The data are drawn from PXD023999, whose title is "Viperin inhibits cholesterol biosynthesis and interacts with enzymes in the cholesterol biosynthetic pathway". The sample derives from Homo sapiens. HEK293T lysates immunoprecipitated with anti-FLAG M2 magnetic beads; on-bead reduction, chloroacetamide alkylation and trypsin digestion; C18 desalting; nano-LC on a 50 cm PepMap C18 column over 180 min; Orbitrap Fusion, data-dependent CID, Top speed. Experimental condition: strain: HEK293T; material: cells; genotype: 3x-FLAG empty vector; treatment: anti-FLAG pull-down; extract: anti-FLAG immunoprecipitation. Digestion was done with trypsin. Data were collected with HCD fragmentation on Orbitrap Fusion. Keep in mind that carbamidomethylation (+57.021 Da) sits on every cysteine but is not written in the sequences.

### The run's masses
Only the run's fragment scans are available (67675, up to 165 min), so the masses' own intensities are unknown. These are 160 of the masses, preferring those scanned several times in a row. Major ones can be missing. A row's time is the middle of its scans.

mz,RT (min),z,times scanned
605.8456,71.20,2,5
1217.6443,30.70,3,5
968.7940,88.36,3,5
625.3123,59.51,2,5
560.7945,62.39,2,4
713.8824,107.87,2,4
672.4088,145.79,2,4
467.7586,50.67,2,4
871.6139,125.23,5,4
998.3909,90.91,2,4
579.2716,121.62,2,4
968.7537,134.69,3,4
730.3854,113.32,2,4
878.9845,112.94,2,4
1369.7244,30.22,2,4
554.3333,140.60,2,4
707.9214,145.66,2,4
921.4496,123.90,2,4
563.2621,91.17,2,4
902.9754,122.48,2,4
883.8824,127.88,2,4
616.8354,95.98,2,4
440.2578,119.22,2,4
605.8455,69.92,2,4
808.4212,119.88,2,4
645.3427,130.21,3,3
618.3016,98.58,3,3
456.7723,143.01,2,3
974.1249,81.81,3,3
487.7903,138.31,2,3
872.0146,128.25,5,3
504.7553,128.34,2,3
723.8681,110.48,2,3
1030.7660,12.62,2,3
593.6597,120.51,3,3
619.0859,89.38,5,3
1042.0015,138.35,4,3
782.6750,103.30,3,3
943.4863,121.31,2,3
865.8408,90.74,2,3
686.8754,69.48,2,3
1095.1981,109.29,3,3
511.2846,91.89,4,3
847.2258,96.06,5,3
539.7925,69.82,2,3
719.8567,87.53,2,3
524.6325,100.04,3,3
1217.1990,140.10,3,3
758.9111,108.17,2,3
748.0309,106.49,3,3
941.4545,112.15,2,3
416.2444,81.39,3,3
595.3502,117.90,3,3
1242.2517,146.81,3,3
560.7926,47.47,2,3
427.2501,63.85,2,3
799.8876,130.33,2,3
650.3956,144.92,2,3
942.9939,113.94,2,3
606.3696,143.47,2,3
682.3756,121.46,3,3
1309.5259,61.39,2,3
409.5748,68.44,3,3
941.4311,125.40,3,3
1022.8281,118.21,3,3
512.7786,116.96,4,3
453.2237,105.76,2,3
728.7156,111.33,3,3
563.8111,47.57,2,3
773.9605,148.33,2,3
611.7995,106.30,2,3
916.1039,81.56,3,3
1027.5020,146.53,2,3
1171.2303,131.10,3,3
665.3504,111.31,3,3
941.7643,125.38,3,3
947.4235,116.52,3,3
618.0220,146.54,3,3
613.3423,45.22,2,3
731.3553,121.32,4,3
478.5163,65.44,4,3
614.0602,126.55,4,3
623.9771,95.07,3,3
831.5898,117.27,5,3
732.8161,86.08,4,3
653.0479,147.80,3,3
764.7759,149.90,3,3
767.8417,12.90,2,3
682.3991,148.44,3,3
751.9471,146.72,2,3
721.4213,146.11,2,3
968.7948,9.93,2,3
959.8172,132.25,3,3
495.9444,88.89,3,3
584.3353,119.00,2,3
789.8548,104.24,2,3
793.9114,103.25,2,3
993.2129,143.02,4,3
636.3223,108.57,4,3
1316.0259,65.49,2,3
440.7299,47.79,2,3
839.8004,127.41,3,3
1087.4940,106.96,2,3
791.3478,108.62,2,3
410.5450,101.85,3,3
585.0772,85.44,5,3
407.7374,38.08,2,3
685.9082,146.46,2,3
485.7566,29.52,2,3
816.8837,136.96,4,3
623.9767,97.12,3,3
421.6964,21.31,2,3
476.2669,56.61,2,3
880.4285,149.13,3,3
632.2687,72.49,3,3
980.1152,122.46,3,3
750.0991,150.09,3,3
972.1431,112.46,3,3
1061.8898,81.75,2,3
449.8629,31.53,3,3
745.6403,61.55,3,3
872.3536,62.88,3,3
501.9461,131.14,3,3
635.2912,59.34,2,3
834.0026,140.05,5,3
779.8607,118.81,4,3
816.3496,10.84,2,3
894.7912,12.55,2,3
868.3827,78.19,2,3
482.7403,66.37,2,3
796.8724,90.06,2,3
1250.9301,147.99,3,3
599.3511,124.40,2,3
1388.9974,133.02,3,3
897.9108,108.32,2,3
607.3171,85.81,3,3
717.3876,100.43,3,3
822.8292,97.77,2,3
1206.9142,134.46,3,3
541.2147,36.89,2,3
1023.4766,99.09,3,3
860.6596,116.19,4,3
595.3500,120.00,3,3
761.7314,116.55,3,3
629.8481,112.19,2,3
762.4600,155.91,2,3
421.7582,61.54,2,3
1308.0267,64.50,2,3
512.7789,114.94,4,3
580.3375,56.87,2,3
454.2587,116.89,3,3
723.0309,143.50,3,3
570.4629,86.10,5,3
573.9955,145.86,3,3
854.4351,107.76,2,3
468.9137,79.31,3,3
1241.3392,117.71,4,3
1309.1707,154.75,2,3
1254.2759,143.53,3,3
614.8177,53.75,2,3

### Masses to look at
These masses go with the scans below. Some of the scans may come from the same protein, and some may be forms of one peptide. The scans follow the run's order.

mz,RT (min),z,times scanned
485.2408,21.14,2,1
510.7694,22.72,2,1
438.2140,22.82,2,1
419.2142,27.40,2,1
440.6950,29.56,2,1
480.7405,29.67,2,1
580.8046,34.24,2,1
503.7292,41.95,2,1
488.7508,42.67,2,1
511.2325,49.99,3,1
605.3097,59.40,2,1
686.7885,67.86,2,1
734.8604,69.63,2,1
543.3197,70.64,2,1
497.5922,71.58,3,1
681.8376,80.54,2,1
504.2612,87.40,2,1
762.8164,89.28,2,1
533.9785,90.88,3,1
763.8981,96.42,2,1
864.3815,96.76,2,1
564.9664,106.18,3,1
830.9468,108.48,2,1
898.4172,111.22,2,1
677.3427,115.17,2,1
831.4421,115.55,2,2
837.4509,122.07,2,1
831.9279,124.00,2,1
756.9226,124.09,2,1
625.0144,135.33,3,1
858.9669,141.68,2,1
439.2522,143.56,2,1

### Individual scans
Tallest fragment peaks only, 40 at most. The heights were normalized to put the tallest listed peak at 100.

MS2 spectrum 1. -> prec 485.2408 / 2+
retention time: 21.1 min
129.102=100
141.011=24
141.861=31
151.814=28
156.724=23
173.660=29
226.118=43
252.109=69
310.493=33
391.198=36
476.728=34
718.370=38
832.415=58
Proposed sequence: HNEEANKK (probable)
Source protein: Chromosome alignment-maintaining phosphoprotein 1 (CHAMP1, Q96JM3)
Fragment assignments: y1-H2O (129.102); b2 (252.109); p-NH3++ (476.728); y6 (718.370); y7 (832.415)

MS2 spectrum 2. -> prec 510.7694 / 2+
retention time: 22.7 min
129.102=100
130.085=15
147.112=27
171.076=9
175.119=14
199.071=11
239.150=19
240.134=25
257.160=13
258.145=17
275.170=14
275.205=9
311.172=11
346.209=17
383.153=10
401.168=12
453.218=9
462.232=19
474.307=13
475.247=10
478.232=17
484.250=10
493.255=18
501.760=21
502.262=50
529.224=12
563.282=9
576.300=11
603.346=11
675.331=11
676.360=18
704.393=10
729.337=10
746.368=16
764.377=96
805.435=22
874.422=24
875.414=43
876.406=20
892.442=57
Proposed sequence: KQSTTEAQK (confident)
Source protein: Nuclear mitotic apparatus protein 1 (NUMA1, Q14980)
Fragment assignments: y1-H2O (129.102); y1-NH3 (130.085); y1 (147.112); b2-H2O (239.150); b2-NH3 (240.134); b2 (257.160); y2-NH3 (258.145); y2 (275.170); y3 (346.209); y4 (475.247); p-H2O++ (501.760); p-NH3++ (502.262); y5 (576.300); b6 (675.331); b7-NH3 (729.337); b7 (746.368); y7 (764.377); b8 (874.422); y8-NH3 (875.414); y8 (892.442)

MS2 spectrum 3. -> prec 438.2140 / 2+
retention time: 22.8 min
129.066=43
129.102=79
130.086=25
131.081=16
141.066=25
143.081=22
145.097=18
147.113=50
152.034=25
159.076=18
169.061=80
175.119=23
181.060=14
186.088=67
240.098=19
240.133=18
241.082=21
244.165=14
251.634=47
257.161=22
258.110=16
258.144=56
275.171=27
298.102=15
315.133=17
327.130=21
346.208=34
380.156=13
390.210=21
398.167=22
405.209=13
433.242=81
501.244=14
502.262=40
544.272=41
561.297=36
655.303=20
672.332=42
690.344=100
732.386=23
Proposed sequence: GQEQSAQK (confident)
Source protein: SEC23-interacting protein (SEC23IP, Q9Y6Y8)
Fragment assignments: y1-H2O (129.102); y1-NH3 (130.086); SA-CO internal (131.081); SA-H2O internal (141.066); y1 (147.113); SA internal (159.076); b2-NH3 (169.061); b2 (186.088); QE-H2O internal (240.098); y2-H2O (257.161); QE internal (258.110); y2-NH3 (258.144); y2 (275.171); b3-NH3 (298.102); b3 (315.133); y3 (346.208); y4 (433.242); y5-NH3 (544.272); y5 (561.297); y6-H2O (672.332); y6 (690.344)

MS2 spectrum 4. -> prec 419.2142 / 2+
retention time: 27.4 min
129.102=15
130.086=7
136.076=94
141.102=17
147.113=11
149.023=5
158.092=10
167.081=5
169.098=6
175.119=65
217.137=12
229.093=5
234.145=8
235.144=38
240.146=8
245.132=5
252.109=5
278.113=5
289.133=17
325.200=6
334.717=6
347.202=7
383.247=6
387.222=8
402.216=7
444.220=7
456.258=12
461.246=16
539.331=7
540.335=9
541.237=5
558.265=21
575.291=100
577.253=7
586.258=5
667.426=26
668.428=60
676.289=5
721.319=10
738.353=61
Proposed sequence: VYNNTAR (confident)
Source protein: Ribonucleoside-diphosphate reductase large subunit (RRM1, P23921)
Fragment assignments: Imm-Y (136.076); y1-NH3 (158.092); y1 (175.119); NN internal (229.093); a2 (235.144); b2-H2O (245.132); YN internal (278.113); y3 (347.202); y4-NH3 (444.220); y4 (461.246); y5-NH3 (558.265); y5 (575.291); y6-NH3 (721.319); y6 (738.353)

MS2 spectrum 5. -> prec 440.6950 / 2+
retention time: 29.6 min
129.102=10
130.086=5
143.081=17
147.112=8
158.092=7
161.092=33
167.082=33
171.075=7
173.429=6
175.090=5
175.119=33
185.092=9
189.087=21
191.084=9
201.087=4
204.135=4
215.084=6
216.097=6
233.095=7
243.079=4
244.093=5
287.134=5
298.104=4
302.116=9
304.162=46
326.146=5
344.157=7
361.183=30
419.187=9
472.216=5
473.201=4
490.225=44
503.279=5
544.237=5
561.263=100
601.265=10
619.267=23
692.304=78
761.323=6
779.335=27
Proposed sequence: TSMAEGER (confident)
Source protein: DNA-directed RNA polymerases I and III subunit RPAC2 (POLR1D, P0DPB6)
Fragment assignments: y1-NH3 (158.092); a2 (161.092); b2-H2O (171.075); y1 (175.119); b2 (189.087); AE internal (201.087); y2-NH3 (287.134); b3-H2O (302.116); y2 (304.162); y3-NH3 (344.157); y3 (361.183); y4-H2O (472.216); y4-NH3 (473.201); y4 (490.225); y5-NH3 (544.237); y5 (561.263); y6 (692.304); y7-H2O (761.323); y7 (779.335)

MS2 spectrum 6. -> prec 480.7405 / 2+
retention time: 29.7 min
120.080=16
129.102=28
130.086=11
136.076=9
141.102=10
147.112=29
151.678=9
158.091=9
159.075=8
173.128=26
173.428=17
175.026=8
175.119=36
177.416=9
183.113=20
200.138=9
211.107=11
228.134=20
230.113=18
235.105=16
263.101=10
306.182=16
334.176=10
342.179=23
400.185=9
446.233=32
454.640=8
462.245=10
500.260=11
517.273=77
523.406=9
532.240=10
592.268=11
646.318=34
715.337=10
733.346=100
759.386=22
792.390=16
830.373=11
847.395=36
Proposed sequence: LNSEASPSR (confident)
Source protein: Chromatin assembly factor 1 subunit A (CHAF1A, Q13111)
Fragment assignments: y1-NH3 (158.091); AS internal (159.075); y1 (175.119); a2 (200.138); b2-NH3 (211.107); b2 (228.134); y3-NH3 (342.179); y4 (446.233); y5 (517.273); y6 (646.318); y7-H2O (715.337); y7 (733.346); y8-NH3 (830.373); y8 (847.395)

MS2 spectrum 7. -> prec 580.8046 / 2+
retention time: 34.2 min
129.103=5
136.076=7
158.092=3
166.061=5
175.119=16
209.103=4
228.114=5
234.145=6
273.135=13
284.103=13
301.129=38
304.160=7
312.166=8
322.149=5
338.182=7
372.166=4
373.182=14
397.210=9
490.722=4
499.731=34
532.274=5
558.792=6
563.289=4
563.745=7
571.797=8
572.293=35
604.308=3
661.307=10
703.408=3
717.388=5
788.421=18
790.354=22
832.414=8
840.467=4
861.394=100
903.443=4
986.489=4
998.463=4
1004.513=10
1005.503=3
Proposed sequence: RTDALTSSPGR (confident)
Source protein: DNA replication licensing factor MCM2 (MCM2, P49736)
Fragment assignments: y1-NH3 (158.092); y1 (175.119); y3-NH3 (312.166); b3 (373.182); p-H2O++ (571.797); p-NH3++ (572.293); y6 (604.308); y7 (717.388); y8 (788.421); b8 (832.414); y9 (903.443); b10 (986.489)
Probable co-eluting peptide: YHAEEVEER [z=2] - b2 (301.129); y2 (304.160); b3 (372.166); y4 (532.274); y6 (790.354); y7 (861.394)

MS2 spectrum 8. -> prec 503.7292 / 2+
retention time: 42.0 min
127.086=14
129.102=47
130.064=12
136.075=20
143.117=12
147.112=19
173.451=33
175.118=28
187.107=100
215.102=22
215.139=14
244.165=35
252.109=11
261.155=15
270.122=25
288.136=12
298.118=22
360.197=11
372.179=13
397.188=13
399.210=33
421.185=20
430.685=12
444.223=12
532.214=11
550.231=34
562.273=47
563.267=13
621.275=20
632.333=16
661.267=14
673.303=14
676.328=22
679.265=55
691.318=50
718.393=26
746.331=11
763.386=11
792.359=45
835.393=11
Proposed sequence: DVIEECNK (confident)
Source protein: RNA-binding protein 39 (RBM39, Q14498)
Fragment assignments: y1-H2O (129.102); y1 (147.112); a2 (187.107); b2 (215.102); y2 (261.155); y3 (421.185); y4-H2O (532.214); y4 (550.231); y5-H2O (661.267); y5 (679.265); y6 (792.359)

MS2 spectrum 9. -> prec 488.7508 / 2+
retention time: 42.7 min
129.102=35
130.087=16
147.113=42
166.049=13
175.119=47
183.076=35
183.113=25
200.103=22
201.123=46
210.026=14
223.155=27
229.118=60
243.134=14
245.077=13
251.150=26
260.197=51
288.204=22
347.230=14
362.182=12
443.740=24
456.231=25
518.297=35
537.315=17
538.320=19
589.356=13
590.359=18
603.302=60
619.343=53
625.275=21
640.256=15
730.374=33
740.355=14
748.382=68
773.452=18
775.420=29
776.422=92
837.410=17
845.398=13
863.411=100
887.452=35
Proposed sequence: LDETGNSLK (confident)
Source protein: DNA topoisomerase 2-alpha (TOP2A, P11388)
Fragment assignments: y1-H2O (129.102); y1-NH3 (130.087); y1 (147.113); a2 (201.123); b2 (229.118); DE internal (245.077); y2 (260.197); y3 (347.230); y5 (518.297); y6 (619.343); y7-H2O (730.374); y7 (748.382); y8-H2O (845.398); y8 (863.411)

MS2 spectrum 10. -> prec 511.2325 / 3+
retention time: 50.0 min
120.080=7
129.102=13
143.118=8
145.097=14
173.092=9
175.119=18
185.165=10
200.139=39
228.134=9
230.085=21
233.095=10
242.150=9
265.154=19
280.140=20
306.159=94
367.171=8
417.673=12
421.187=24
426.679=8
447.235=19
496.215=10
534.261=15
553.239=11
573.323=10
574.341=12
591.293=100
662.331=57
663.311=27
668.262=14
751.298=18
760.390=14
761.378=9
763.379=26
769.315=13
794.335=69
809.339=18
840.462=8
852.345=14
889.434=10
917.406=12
Proposed sequence: AAHSEGN[Deamidated]TTAGLDMR (confident)
Source protein: T-complex protein 1 subunit beta (CCT2, P78371)
Fragment assignments: TA-CO internal (145.097); TA internal (173.092); y1 (175.119); AGL internal (242.150); b3 (280.140); y2 (306.159); b4 (367.171); y3 (421.187); b9-H2O++ (426.679); b5 (496.215); b6 (553.239); y5 (591.293); y6 (662.331); b7 (668.262); b8-H2O (751.298); y7 (763.379); b8 (769.315); b9-H2O (852.345)

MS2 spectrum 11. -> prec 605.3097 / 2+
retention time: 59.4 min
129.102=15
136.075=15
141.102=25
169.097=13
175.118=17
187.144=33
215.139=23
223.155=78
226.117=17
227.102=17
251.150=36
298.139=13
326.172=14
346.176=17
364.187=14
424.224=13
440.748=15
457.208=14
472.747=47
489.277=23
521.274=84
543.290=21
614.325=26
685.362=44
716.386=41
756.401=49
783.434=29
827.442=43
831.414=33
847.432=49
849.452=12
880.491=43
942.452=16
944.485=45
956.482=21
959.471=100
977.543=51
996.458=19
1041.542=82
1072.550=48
Proposed sequence: HIQDLNWQR (confident)
Source protein: Pre-mRNA-splicing factor SPF27 (BCAS2, O75934)
Fragment assignments: y1 (175.118); a2 (223.155); b2 (251.150); y5 (716.386); y6 (831.414); y7-NH3 (942.452); y7 (959.471); y8 (1072.550)

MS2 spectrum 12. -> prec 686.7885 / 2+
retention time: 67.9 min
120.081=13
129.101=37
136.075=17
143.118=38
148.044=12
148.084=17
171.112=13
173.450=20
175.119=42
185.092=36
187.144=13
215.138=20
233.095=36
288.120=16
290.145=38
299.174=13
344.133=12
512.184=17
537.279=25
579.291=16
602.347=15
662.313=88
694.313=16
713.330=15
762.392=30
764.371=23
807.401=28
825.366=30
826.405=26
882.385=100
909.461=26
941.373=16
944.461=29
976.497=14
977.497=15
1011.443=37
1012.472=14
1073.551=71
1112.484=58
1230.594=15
Proposed sequence: EMTEGYGSLDDR (confident)
Source protein: Protein timeless homolog (TIMELESS, Q9UNS1)
Fragment assignments: Imm-Y (136.075); y1 (175.119); a2 (233.095); TEG internal (288.120); y2 (290.145); b3-H2O (344.133); y6 (662.313); y7 (825.366); y8 (882.385); y9 (1011.443); y10 (1112.484)

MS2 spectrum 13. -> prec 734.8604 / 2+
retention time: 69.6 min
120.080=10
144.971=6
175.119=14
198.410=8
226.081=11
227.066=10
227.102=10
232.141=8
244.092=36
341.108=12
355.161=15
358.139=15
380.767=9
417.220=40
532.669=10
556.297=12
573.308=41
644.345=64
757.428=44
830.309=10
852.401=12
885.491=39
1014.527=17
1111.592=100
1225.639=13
Proposed sequence: DQNPEQLAGVGQGR (confident)
Source protein: Protein timeless homolog (TIMELESS, Q9UNS1)
Fragment assignments: y1 (175.119); b2-H2O (226.081); b2-NH3 (227.066); PE internal (227.102); y2 (232.141); b2 (244.092); b3-NH3 (341.108); PEQ internal (355.161); b3 (358.139); y4 (417.220); y11++ (556.297); y6 (573.308); y7 (644.345); y8 (757.428); y9 (885.491); y10 (1014.527); y11 (1111.592); y12 (1225.639)

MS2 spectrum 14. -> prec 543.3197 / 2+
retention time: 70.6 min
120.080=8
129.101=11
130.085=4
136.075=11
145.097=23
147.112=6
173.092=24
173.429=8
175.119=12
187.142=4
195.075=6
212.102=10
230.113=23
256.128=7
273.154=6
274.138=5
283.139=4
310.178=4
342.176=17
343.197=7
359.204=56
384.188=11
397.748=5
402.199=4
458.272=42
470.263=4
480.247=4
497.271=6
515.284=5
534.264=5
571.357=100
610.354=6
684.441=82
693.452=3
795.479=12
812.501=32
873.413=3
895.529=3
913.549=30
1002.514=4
Proposed sequence: TATQLLVPSR (confident)
Source protein: RNA-binding protein 39 (RBM39, Q14498)
Fragment assignments: a2 (145.097); b2 (173.092); y1 (175.119); TQ-H2O internal (212.102); TQ internal (230.113); b3-H2O (256.128); b3 (274.138); y3-NH3 (342.176); TQL internal (343.197); y3 (359.204); b4-H2O (384.188); y7-H2O++ (397.748); b4 (402.199); y4 (458.272); b5-H2O (497.271); b5 (515.284); y5 (571.357); b6-H2O (610.354); y6 (684.441); y7-NH3 (795.479); y7 (812.501); y8-H2O (895.529); y8 (913.549)

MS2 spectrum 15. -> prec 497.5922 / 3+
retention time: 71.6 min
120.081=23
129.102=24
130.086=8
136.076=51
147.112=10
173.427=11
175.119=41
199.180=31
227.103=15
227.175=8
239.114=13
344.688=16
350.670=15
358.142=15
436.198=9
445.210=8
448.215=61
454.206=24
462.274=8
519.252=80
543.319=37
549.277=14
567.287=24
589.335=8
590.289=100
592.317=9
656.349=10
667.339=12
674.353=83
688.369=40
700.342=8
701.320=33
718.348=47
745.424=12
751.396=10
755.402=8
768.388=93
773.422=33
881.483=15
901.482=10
Proposed sequence: KTALEMVQAAGTDR (confident)
Source protein: DNA-directed RNA polymerases I and III subunit RPAC2 (POLR1D, P0DPB6)
Fragment assignments: y1 (175.119); y7-H2O++ (350.670); ALEM internal (445.210); y4 (448.215); y5 (519.252); b5 (543.319); y6 (590.289); b6-H2O (656.349); b6 (674.353); y7-H2O (700.342); y7-NH3 (701.320); y7 (718.348); a7 (745.424); b7 (773.422); b8 (901.482)

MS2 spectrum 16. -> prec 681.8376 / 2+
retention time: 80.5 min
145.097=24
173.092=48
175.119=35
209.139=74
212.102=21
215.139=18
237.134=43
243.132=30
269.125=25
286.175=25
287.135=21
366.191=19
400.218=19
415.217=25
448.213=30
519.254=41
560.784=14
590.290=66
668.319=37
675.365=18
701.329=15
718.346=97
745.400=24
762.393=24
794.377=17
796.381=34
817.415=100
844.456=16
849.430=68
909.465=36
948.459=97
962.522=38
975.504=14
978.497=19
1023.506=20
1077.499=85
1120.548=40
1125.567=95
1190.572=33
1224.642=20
Compared with scan 15, the neutral mass is about 128.09 Da lighter. The peaks in common include that scan's y1, y4, y5, y6 and y7. Moved by the same mass: that scan's b5 to 415.217 (b4 here).
Proposed sequence: TALEMVQAAGTDR (confident)
Source protein: DNA-directed RNA polymerases I and III subunit RPAC2 (POLR1D, P0DPB6)
Fragment assignments: a2 (145.097); b2 (173.092); y1 (175.119); LE-CO internal (215.139); LE internal (243.132); b3 (286.175); y6-NH3++ (287.135); b4 (415.217); y4 (448.213); y5 (519.254); y6 (590.290); y7-NH3 (701.329); y7 (718.346); y8 (817.415); y9 (948.459); y10 (1077.499); y11 (1190.572)
Probable co-eluting peptide: HVFAIFNTEQR [z=2] - b2 (237.134); y6 (794.377); y8 (978.497); y9 (1125.567); y10 (1224.642)

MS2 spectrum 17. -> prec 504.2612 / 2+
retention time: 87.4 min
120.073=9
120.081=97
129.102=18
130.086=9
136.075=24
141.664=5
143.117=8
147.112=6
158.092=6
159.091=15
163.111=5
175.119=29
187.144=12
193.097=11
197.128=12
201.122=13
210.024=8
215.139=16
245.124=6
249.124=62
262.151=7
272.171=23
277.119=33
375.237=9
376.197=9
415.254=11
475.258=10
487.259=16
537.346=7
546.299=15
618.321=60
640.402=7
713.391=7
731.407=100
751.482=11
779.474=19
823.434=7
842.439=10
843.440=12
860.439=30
Proposed sequence: FEIDQLSR (confident)
Source protein: Kinesin-like protein KIF15 (KIF15, Q9NS87)
Fragment assignments: Imm-F (120.081); y1-NH3 (158.092); y1 (175.119); LS internal (201.122); y2-NH3 (245.124); a2 (249.124); y2 (262.151); b2 (277.119); y3 (375.237); y5 (618.321); y6-H2O (713.391); y6 (731.407); y7-H2O (842.439)

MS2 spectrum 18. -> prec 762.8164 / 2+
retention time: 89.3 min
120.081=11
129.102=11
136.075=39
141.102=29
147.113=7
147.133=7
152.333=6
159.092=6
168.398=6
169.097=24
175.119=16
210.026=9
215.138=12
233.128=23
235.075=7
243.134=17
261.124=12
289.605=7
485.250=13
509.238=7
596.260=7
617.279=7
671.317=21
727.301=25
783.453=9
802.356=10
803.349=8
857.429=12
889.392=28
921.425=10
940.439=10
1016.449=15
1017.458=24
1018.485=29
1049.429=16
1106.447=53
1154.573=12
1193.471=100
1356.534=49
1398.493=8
Proposed sequence: APYSGCSMGEYFR (confident)
Source protein: ATP synthase F(1) complex subunit alpha, mitochondrial (ATP5F1A, P25705)
Fragment assignments: Imm-F (120.081); Imm-Y (136.075); a2 (141.102); b2 (169.097); y1 (175.119); PY-CO internal (233.128); PY internal (261.124); y3 (485.250); y5 (671.317); y12++ (727.301); y6 (802.356); y7 (889.392); y8 (1049.429); y9 (1106.447); y10 (1193.471); y11 (1356.534)

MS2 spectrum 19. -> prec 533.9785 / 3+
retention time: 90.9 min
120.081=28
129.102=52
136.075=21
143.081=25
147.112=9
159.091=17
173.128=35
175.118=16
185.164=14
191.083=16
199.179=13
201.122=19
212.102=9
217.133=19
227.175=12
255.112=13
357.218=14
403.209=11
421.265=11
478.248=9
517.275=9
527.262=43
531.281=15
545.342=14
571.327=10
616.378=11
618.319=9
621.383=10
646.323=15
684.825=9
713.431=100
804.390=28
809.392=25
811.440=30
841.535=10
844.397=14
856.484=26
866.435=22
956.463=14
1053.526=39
Proposed sequence: NPFTVTVKPASLVAR (confident)
Source protein: Zinc finger BED domain-containing protein 5 (ZBED5, Q49AG3)
Fragment assignments: Imm-F (120.081); y1 (175.118); b2 (212.102); y7++ (357.218); y8++ (421.265); y5 (545.342); y6 (616.378); y12++ (621.383); y7 (713.431); y8 (841.535)

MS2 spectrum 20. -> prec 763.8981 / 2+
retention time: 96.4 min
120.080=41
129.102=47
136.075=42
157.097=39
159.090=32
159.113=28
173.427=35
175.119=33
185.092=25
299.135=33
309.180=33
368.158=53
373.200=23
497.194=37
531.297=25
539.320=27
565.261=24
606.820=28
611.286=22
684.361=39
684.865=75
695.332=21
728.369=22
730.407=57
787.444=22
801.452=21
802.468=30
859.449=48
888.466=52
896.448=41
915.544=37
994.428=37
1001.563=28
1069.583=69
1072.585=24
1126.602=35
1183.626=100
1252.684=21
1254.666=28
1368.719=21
Proposed sequence: not identified

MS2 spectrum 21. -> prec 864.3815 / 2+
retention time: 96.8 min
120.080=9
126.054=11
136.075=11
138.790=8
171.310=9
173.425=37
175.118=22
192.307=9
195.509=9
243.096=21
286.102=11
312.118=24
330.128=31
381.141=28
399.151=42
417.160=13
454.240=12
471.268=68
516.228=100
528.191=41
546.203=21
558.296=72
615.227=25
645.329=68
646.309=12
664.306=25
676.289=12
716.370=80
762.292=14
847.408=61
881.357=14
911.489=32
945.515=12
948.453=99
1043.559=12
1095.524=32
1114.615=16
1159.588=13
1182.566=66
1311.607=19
Proposed sequence: [Acetyl]-AESSESFTMASSPAQR (confident)
Source protein: DNA replication licensing factor MCM2 (MCM2, P49736)
Fragment assignments: Imm-F (120.080); y1 (175.118); b2 (243.096); b3-H2O (312.118); b3 (330.128); b4-H2O (399.151); b4 (417.160); y4-NH3 (454.240); y4 (471.268); b5-H2O (528.191); b5 (546.203); y5 (558.296); b6-H2O (615.227); y6 (645.329); y7 (716.370); b7-H2O (762.292); y8 (847.408); b8 (881.357); y9 (948.453); y10 (1095.524); y11 (1182.566); y12 (1311.607)

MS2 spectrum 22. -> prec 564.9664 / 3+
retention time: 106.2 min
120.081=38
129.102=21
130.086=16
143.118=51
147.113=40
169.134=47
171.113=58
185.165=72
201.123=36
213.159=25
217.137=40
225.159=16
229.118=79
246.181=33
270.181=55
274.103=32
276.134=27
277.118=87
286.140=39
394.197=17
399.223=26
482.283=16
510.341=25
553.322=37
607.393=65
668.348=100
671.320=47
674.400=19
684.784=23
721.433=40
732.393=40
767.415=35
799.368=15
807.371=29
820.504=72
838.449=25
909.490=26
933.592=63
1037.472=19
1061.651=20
Proposed sequence: CPSIAAAIAAVN[Deamidated]ALHGR (probable)
Source protein: RNA-binding protein 39 (RBM39, Q14498)
Fragment assignments: y4 (482.283); y5 (553.322); y6 (668.348); b7 (671.320); y7 (767.415); y8 (838.449); y9 (909.490)

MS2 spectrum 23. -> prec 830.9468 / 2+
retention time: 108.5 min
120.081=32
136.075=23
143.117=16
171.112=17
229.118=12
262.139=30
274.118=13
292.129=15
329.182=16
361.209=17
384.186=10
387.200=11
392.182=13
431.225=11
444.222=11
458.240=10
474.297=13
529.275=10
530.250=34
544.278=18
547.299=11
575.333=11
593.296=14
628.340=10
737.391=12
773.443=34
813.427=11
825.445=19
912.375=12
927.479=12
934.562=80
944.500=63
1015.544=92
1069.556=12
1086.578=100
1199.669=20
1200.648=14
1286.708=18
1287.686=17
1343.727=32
Proposed sequence: VAFGSLAANGPTTLVDK (confident)
Source protein: Nuclear pore complex protein Nup50 (NUP50, Q9UKX7)
Fragment assignments: Imm-F (120.081); a2 (143.117); b2 (171.112); y2 (262.139); FGS-H2O internal (274.118); FGS internal (292.129); GSLA internal (329.182); y3 (361.209); b5-H2O (444.222); y4 (474.297); y5 (575.333); b7-H2O (628.340); y15-NH3++ (737.391); y7 (773.443); b9-H2O (813.427); y9-NH3 (927.479); y9 (944.500); y10 (1015.544); y11-NH3 (1069.556); b12 (1086.578); y12 (1199.669); y13 (1286.708); y14 (1343.727)

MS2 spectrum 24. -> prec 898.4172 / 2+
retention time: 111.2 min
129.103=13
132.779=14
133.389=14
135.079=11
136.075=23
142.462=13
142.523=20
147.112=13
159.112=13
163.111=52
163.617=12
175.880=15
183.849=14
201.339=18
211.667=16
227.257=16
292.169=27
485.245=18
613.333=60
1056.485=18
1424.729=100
Proposed sequence: unidentified

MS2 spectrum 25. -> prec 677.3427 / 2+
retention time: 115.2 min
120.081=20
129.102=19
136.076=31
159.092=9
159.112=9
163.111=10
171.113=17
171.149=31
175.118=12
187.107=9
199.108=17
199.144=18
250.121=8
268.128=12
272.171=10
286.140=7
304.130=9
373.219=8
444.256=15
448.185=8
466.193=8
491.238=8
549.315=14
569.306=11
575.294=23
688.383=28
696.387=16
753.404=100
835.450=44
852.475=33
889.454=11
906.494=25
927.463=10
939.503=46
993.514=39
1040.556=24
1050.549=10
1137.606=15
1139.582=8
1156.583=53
Proposed sequence: ESPTSVGFFNLR (confident)
Source protein: Chromobox protein homolog 2 (CBX2, Q14781)
Fragment assignments: Imm-F (120.081); SV-CO internal (159.112); PT-CO internal (171.113); y1 (175.118); SV internal (187.107); PT internal (199.108); a3 (286.140); y4 (549.315); y10++ (569.306); y5 (696.387); y6 (753.404); y7-NH3 (835.450); y7 (852.475); y8 (939.503); y9 (1040.556); y10 (1137.606)

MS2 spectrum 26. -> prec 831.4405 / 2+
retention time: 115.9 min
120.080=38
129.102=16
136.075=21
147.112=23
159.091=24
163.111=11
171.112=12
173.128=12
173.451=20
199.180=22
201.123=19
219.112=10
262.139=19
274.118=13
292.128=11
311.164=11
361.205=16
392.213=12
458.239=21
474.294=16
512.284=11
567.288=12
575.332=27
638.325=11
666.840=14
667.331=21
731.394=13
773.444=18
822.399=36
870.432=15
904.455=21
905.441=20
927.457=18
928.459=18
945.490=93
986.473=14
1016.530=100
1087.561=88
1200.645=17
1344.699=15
Relative to scan 23, the neutral mass is about 0.99 Da heavier. The peaks in common include that scan's b2, y2, y3, y4, y5 and y7. Shifted by that mass: that scan's b12 to 1087.561, y9 to 945.490, y10 to 1016.530, y12 to 1200.645, y14 to 1344.699.
Proposed sequence: VAFGSLAAN[Deamidated]GPTTLVDK (probable)
Source protein: Nuclear pore complex protein Nup50 (NUP50, Q9UKX7)
Fragment assignments: Imm-F (120.080); y1-H2O (129.102); y1 (147.112); b2 (171.112); SL-CO internal (173.128); SL internal (201.123); AF internal (219.112); y2 (262.139); FGS-H2O internal (274.118); FGS internal (292.128); y3 (361.205); y4 (474.294); y5 (575.332); y7 (773.444); y9-NH3 (928.459); y9 (945.490); y10 (1016.530); b12 (1087.561); y12 (1200.645); y14 (1344.699)

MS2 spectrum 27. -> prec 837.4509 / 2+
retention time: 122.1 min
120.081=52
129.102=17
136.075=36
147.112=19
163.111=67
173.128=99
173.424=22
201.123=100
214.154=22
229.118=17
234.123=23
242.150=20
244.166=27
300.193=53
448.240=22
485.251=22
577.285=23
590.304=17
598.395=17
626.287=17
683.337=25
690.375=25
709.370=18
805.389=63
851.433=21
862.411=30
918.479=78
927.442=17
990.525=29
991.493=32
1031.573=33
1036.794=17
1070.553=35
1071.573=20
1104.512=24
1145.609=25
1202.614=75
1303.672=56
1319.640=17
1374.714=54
Proposed sequence: SLVATGNLLDLEETAK (confident)
Source protein: Low density lipoprotein receptor adapter protein 1 (LDLRAP1, Q5SW96)
Fragment assignments: y1-H2O (129.102); y1 (147.112); a2 (173.128); b2 (201.123); LD internal (229.118); b3 (300.193); y4 (448.240); y5 (577.285); y6 (690.375); y7 (805.389); y8 (918.479); y9 (1031.573); y10 (1145.609); y11 (1202.614); y12 (1303.672); y13 (1374.714)

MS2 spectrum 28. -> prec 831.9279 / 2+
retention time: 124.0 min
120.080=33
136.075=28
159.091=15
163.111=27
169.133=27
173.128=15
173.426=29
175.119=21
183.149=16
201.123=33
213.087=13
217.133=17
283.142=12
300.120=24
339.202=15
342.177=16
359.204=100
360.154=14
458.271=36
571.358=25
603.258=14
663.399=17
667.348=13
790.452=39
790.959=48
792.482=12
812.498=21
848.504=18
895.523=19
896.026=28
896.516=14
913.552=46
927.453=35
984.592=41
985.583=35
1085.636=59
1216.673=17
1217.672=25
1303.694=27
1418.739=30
Against scan 14, the neutral mass is about 577.22 Da heavier. Shared peaks include scan 14's y1, y3, y4, y5, y7 and y8.
Proposed sequence: FPDSMTATQLLVPSR (confident)
Source protein: RNA-binding protein 39 (RBM39, Q14498)
Fragment assignments: Imm-F (120.080); y1 (175.119); PD internal (213.087); a2 (217.133); PDS internal (300.120); y3-NH3 (342.177); y3 (359.204); b3 (360.154); y4 (458.271); y5 (571.358); y7 (812.498); y8-H2O (895.523); y8-NH3 (896.516); y8 (913.552); y9 (984.592); y10 (1085.636); y11 (1216.673); y12 (1303.694); y13 (1418.739)

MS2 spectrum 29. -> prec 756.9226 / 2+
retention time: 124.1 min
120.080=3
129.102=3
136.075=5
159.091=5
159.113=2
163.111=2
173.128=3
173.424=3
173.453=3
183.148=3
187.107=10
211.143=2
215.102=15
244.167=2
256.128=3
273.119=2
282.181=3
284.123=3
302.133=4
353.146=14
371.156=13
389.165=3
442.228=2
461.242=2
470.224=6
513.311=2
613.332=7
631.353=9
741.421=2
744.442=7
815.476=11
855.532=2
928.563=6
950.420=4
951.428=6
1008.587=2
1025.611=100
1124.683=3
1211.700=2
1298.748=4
Proposed sequence: DVSSVPLAIGLTGQR (confident)
Source protein: RNA-binding protein 39 (RBM39, Q14498)
Fragment assignments: PL-CO internal (183.148); a2 (187.107); PL internal (211.143); b2 (215.102); PLA internal (282.181); b3-H2O (284.123); b3 (302.133); b4-H2O (371.156); b4 (389.165); y4 (461.242); b5-H2O (470.224); y10++ (513.311); y6-H2O (613.332); y6 (631.353); y7 (744.442); y8 (815.476); y9 (928.563); y10-NH3 (1008.587); y10 (1025.611); y11 (1124.683); y12 (1211.700); y13 (1298.748)

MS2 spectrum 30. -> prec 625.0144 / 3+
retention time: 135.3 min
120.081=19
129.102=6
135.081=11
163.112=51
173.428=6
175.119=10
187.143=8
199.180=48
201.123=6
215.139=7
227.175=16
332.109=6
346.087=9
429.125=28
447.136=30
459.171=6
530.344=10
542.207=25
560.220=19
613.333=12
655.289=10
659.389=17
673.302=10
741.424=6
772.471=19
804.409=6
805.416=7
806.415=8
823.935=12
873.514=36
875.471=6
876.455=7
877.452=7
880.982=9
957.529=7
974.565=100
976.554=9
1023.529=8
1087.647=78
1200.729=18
Proposed sequence: ILDDDTIITTLENLKR (confident)
Source protein: Cytoplasmic dynein 1 heavy chain 1 (DYNC1H1, Q14204)
Fragment assignments: y1 (175.119); TI-CO internal (187.143); a2 (199.180); TI internal (215.139); b2 (227.175); DDT internal (332.109); DDD internal (346.087); DDDT internal (447.136); LDDD internal (459.171); y4 (530.344); b6-H2O (655.289); y5 (659.389); b6 (673.302); y6 (772.471); y14++ (823.935); y7 (873.514); y8-NH3 (957.529); y8 (974.565); y9 (1087.647); y10 (1200.729)

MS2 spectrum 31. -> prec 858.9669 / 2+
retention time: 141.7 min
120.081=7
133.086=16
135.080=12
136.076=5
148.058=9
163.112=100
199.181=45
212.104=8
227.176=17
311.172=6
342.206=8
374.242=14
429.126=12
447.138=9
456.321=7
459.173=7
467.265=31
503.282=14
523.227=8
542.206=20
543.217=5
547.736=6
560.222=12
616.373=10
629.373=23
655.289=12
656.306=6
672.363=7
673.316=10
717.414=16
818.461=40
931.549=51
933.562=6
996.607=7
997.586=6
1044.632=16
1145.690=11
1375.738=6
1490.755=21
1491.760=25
Against scan 30, the neutral mass is about 156.10 Da lighter. Recurring here: that scan's b2 and b6. Shifted by that mass: that scan's y4 to 374.242 (y3 here), y5 to 503.282 (y4 here), y6 to 616.373 (y5 here), y7 to 717.414 (y6 here), y8 to 818.461 (y7 here).
Proposed sequence: ILDDDTIITTLENLK (confident)
Source protein: Cytoplasmic dynein 1 heavy chain 1 (DYNC1H1, Q14204)
Fragment assignments: a2 (199.181); b2 (227.176); b3 (342.206); y3 (374.242); DDDT internal (447.138); LDDD internal (459.173); y4 (503.282); y5 (616.373); b6-H2O (655.289); b6 (673.316); y6 (717.414); y7 (818.461); y8 (931.549); y9 (1044.632); y10 (1145.690); y12 (1375.738); y13 (1490.755); y13 13C (1491.760)

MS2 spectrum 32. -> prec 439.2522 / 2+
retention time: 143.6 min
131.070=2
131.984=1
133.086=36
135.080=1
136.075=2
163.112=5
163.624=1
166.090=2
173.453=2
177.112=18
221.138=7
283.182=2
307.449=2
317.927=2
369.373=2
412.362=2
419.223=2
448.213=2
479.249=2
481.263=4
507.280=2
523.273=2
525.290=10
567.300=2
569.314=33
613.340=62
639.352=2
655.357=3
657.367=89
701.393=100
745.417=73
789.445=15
Proposed sequence: no reliable match

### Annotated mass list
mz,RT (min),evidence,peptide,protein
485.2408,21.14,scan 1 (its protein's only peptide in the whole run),HNEEANKK,CHAMP1 (rests on one peptide)
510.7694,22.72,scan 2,KQSTTEAQK,NUMA1
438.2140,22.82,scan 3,GQEQSAQK,SEC23IP
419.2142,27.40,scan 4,VYNNTAR,RRM1
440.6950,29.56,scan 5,TSMAEGER,POLR1D
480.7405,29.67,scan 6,LNSEASPSR,CHAF1A
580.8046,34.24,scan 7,RTDALTSSPGR,MCM2
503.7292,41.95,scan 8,DVIEECNK,RBM39
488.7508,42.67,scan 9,LDETGNSLK,TOP2A
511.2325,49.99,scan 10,AAHSEGN[Deamidated]TTAGLDMR,CCT2
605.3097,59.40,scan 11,HIQDLNWQR,BCAS2
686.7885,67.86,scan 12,EMTEGYGSLDDR,TIMELESS
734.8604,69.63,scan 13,DQNPEQLAGVGQGR,TIMELESS
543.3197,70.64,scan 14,TATQLLVPSR,RBM39
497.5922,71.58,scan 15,KTALEMVQAAGTDR,POLR1D
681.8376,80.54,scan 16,TALEMVQAAGTDR,POLR1D
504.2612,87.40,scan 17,FEIDQLSR,KIF15
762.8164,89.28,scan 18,APYSGCSMGEYFR,ATP5F1A
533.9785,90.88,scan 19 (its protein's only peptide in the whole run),NPFTVTVKPASLVAR,ZBED5 (rests on one peptide)
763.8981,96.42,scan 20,unknown,-
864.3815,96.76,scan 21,[Acetyl]-AESSESFTMASSPAQR,MCM2
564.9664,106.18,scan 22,CPSIAAAIAAVN[Deamidated]ALHGR,RBM39
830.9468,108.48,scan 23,VAFGSLAANGPTTLVDK,NUP50
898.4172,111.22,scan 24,unknown,-
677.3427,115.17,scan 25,ESPTSVGFFNLR,CBX2
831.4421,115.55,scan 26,VAFGSLAAN[Deamidated]GPTTLVDK,NUP50
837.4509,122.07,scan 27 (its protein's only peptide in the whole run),SLVATGNLLDLEETAK,LDLRAP1 (rests on one peptide)
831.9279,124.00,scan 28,FPDSMTATQLLVPSR,RBM39
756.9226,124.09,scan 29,DVSSVPLAIGLTGQR,RBM39
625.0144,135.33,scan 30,ILDDDTIITTLENLKR,DYNC1H1
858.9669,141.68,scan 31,ILDDDTIITTLENLK,DYNC1H1
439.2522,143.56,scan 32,unknown,-

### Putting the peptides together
- Scans 5, 15 and 16: 3 peptides of DNA-directed RNA polymerases I and III subunit RPAC2 (POLR1D, P0DPB6). These scans cover residues 16-37 of its 133 residues.
- Scans 7 and 21: 2 peptides of DNA replication licensing factor MCM2 (MCM2, P49736). These scans cover residues 2-17 and 34-44 of its 904 residues.
- Scans 8, 14, 22, 28 and 29: 5 peptides of RNA-binding protein 39 (RBM39, Q14498). These scans cover residues 203-217, 449-456, 478-494 and 515-529 of its 530 residues.
- Scans 12 and 13: 2 peptides of Protein timeless homolog (TIMELESS, Q9UNS1). These scans cover residues 228-241 and 802-813 of its 1208 residues.
- Scans 30 and 31: 2 peptides of Cytoplasmic dynein 1 heavy chain 1 (DYNC1H1, Q14204). These scans cover residues 3760-3775 of its 4646 residues.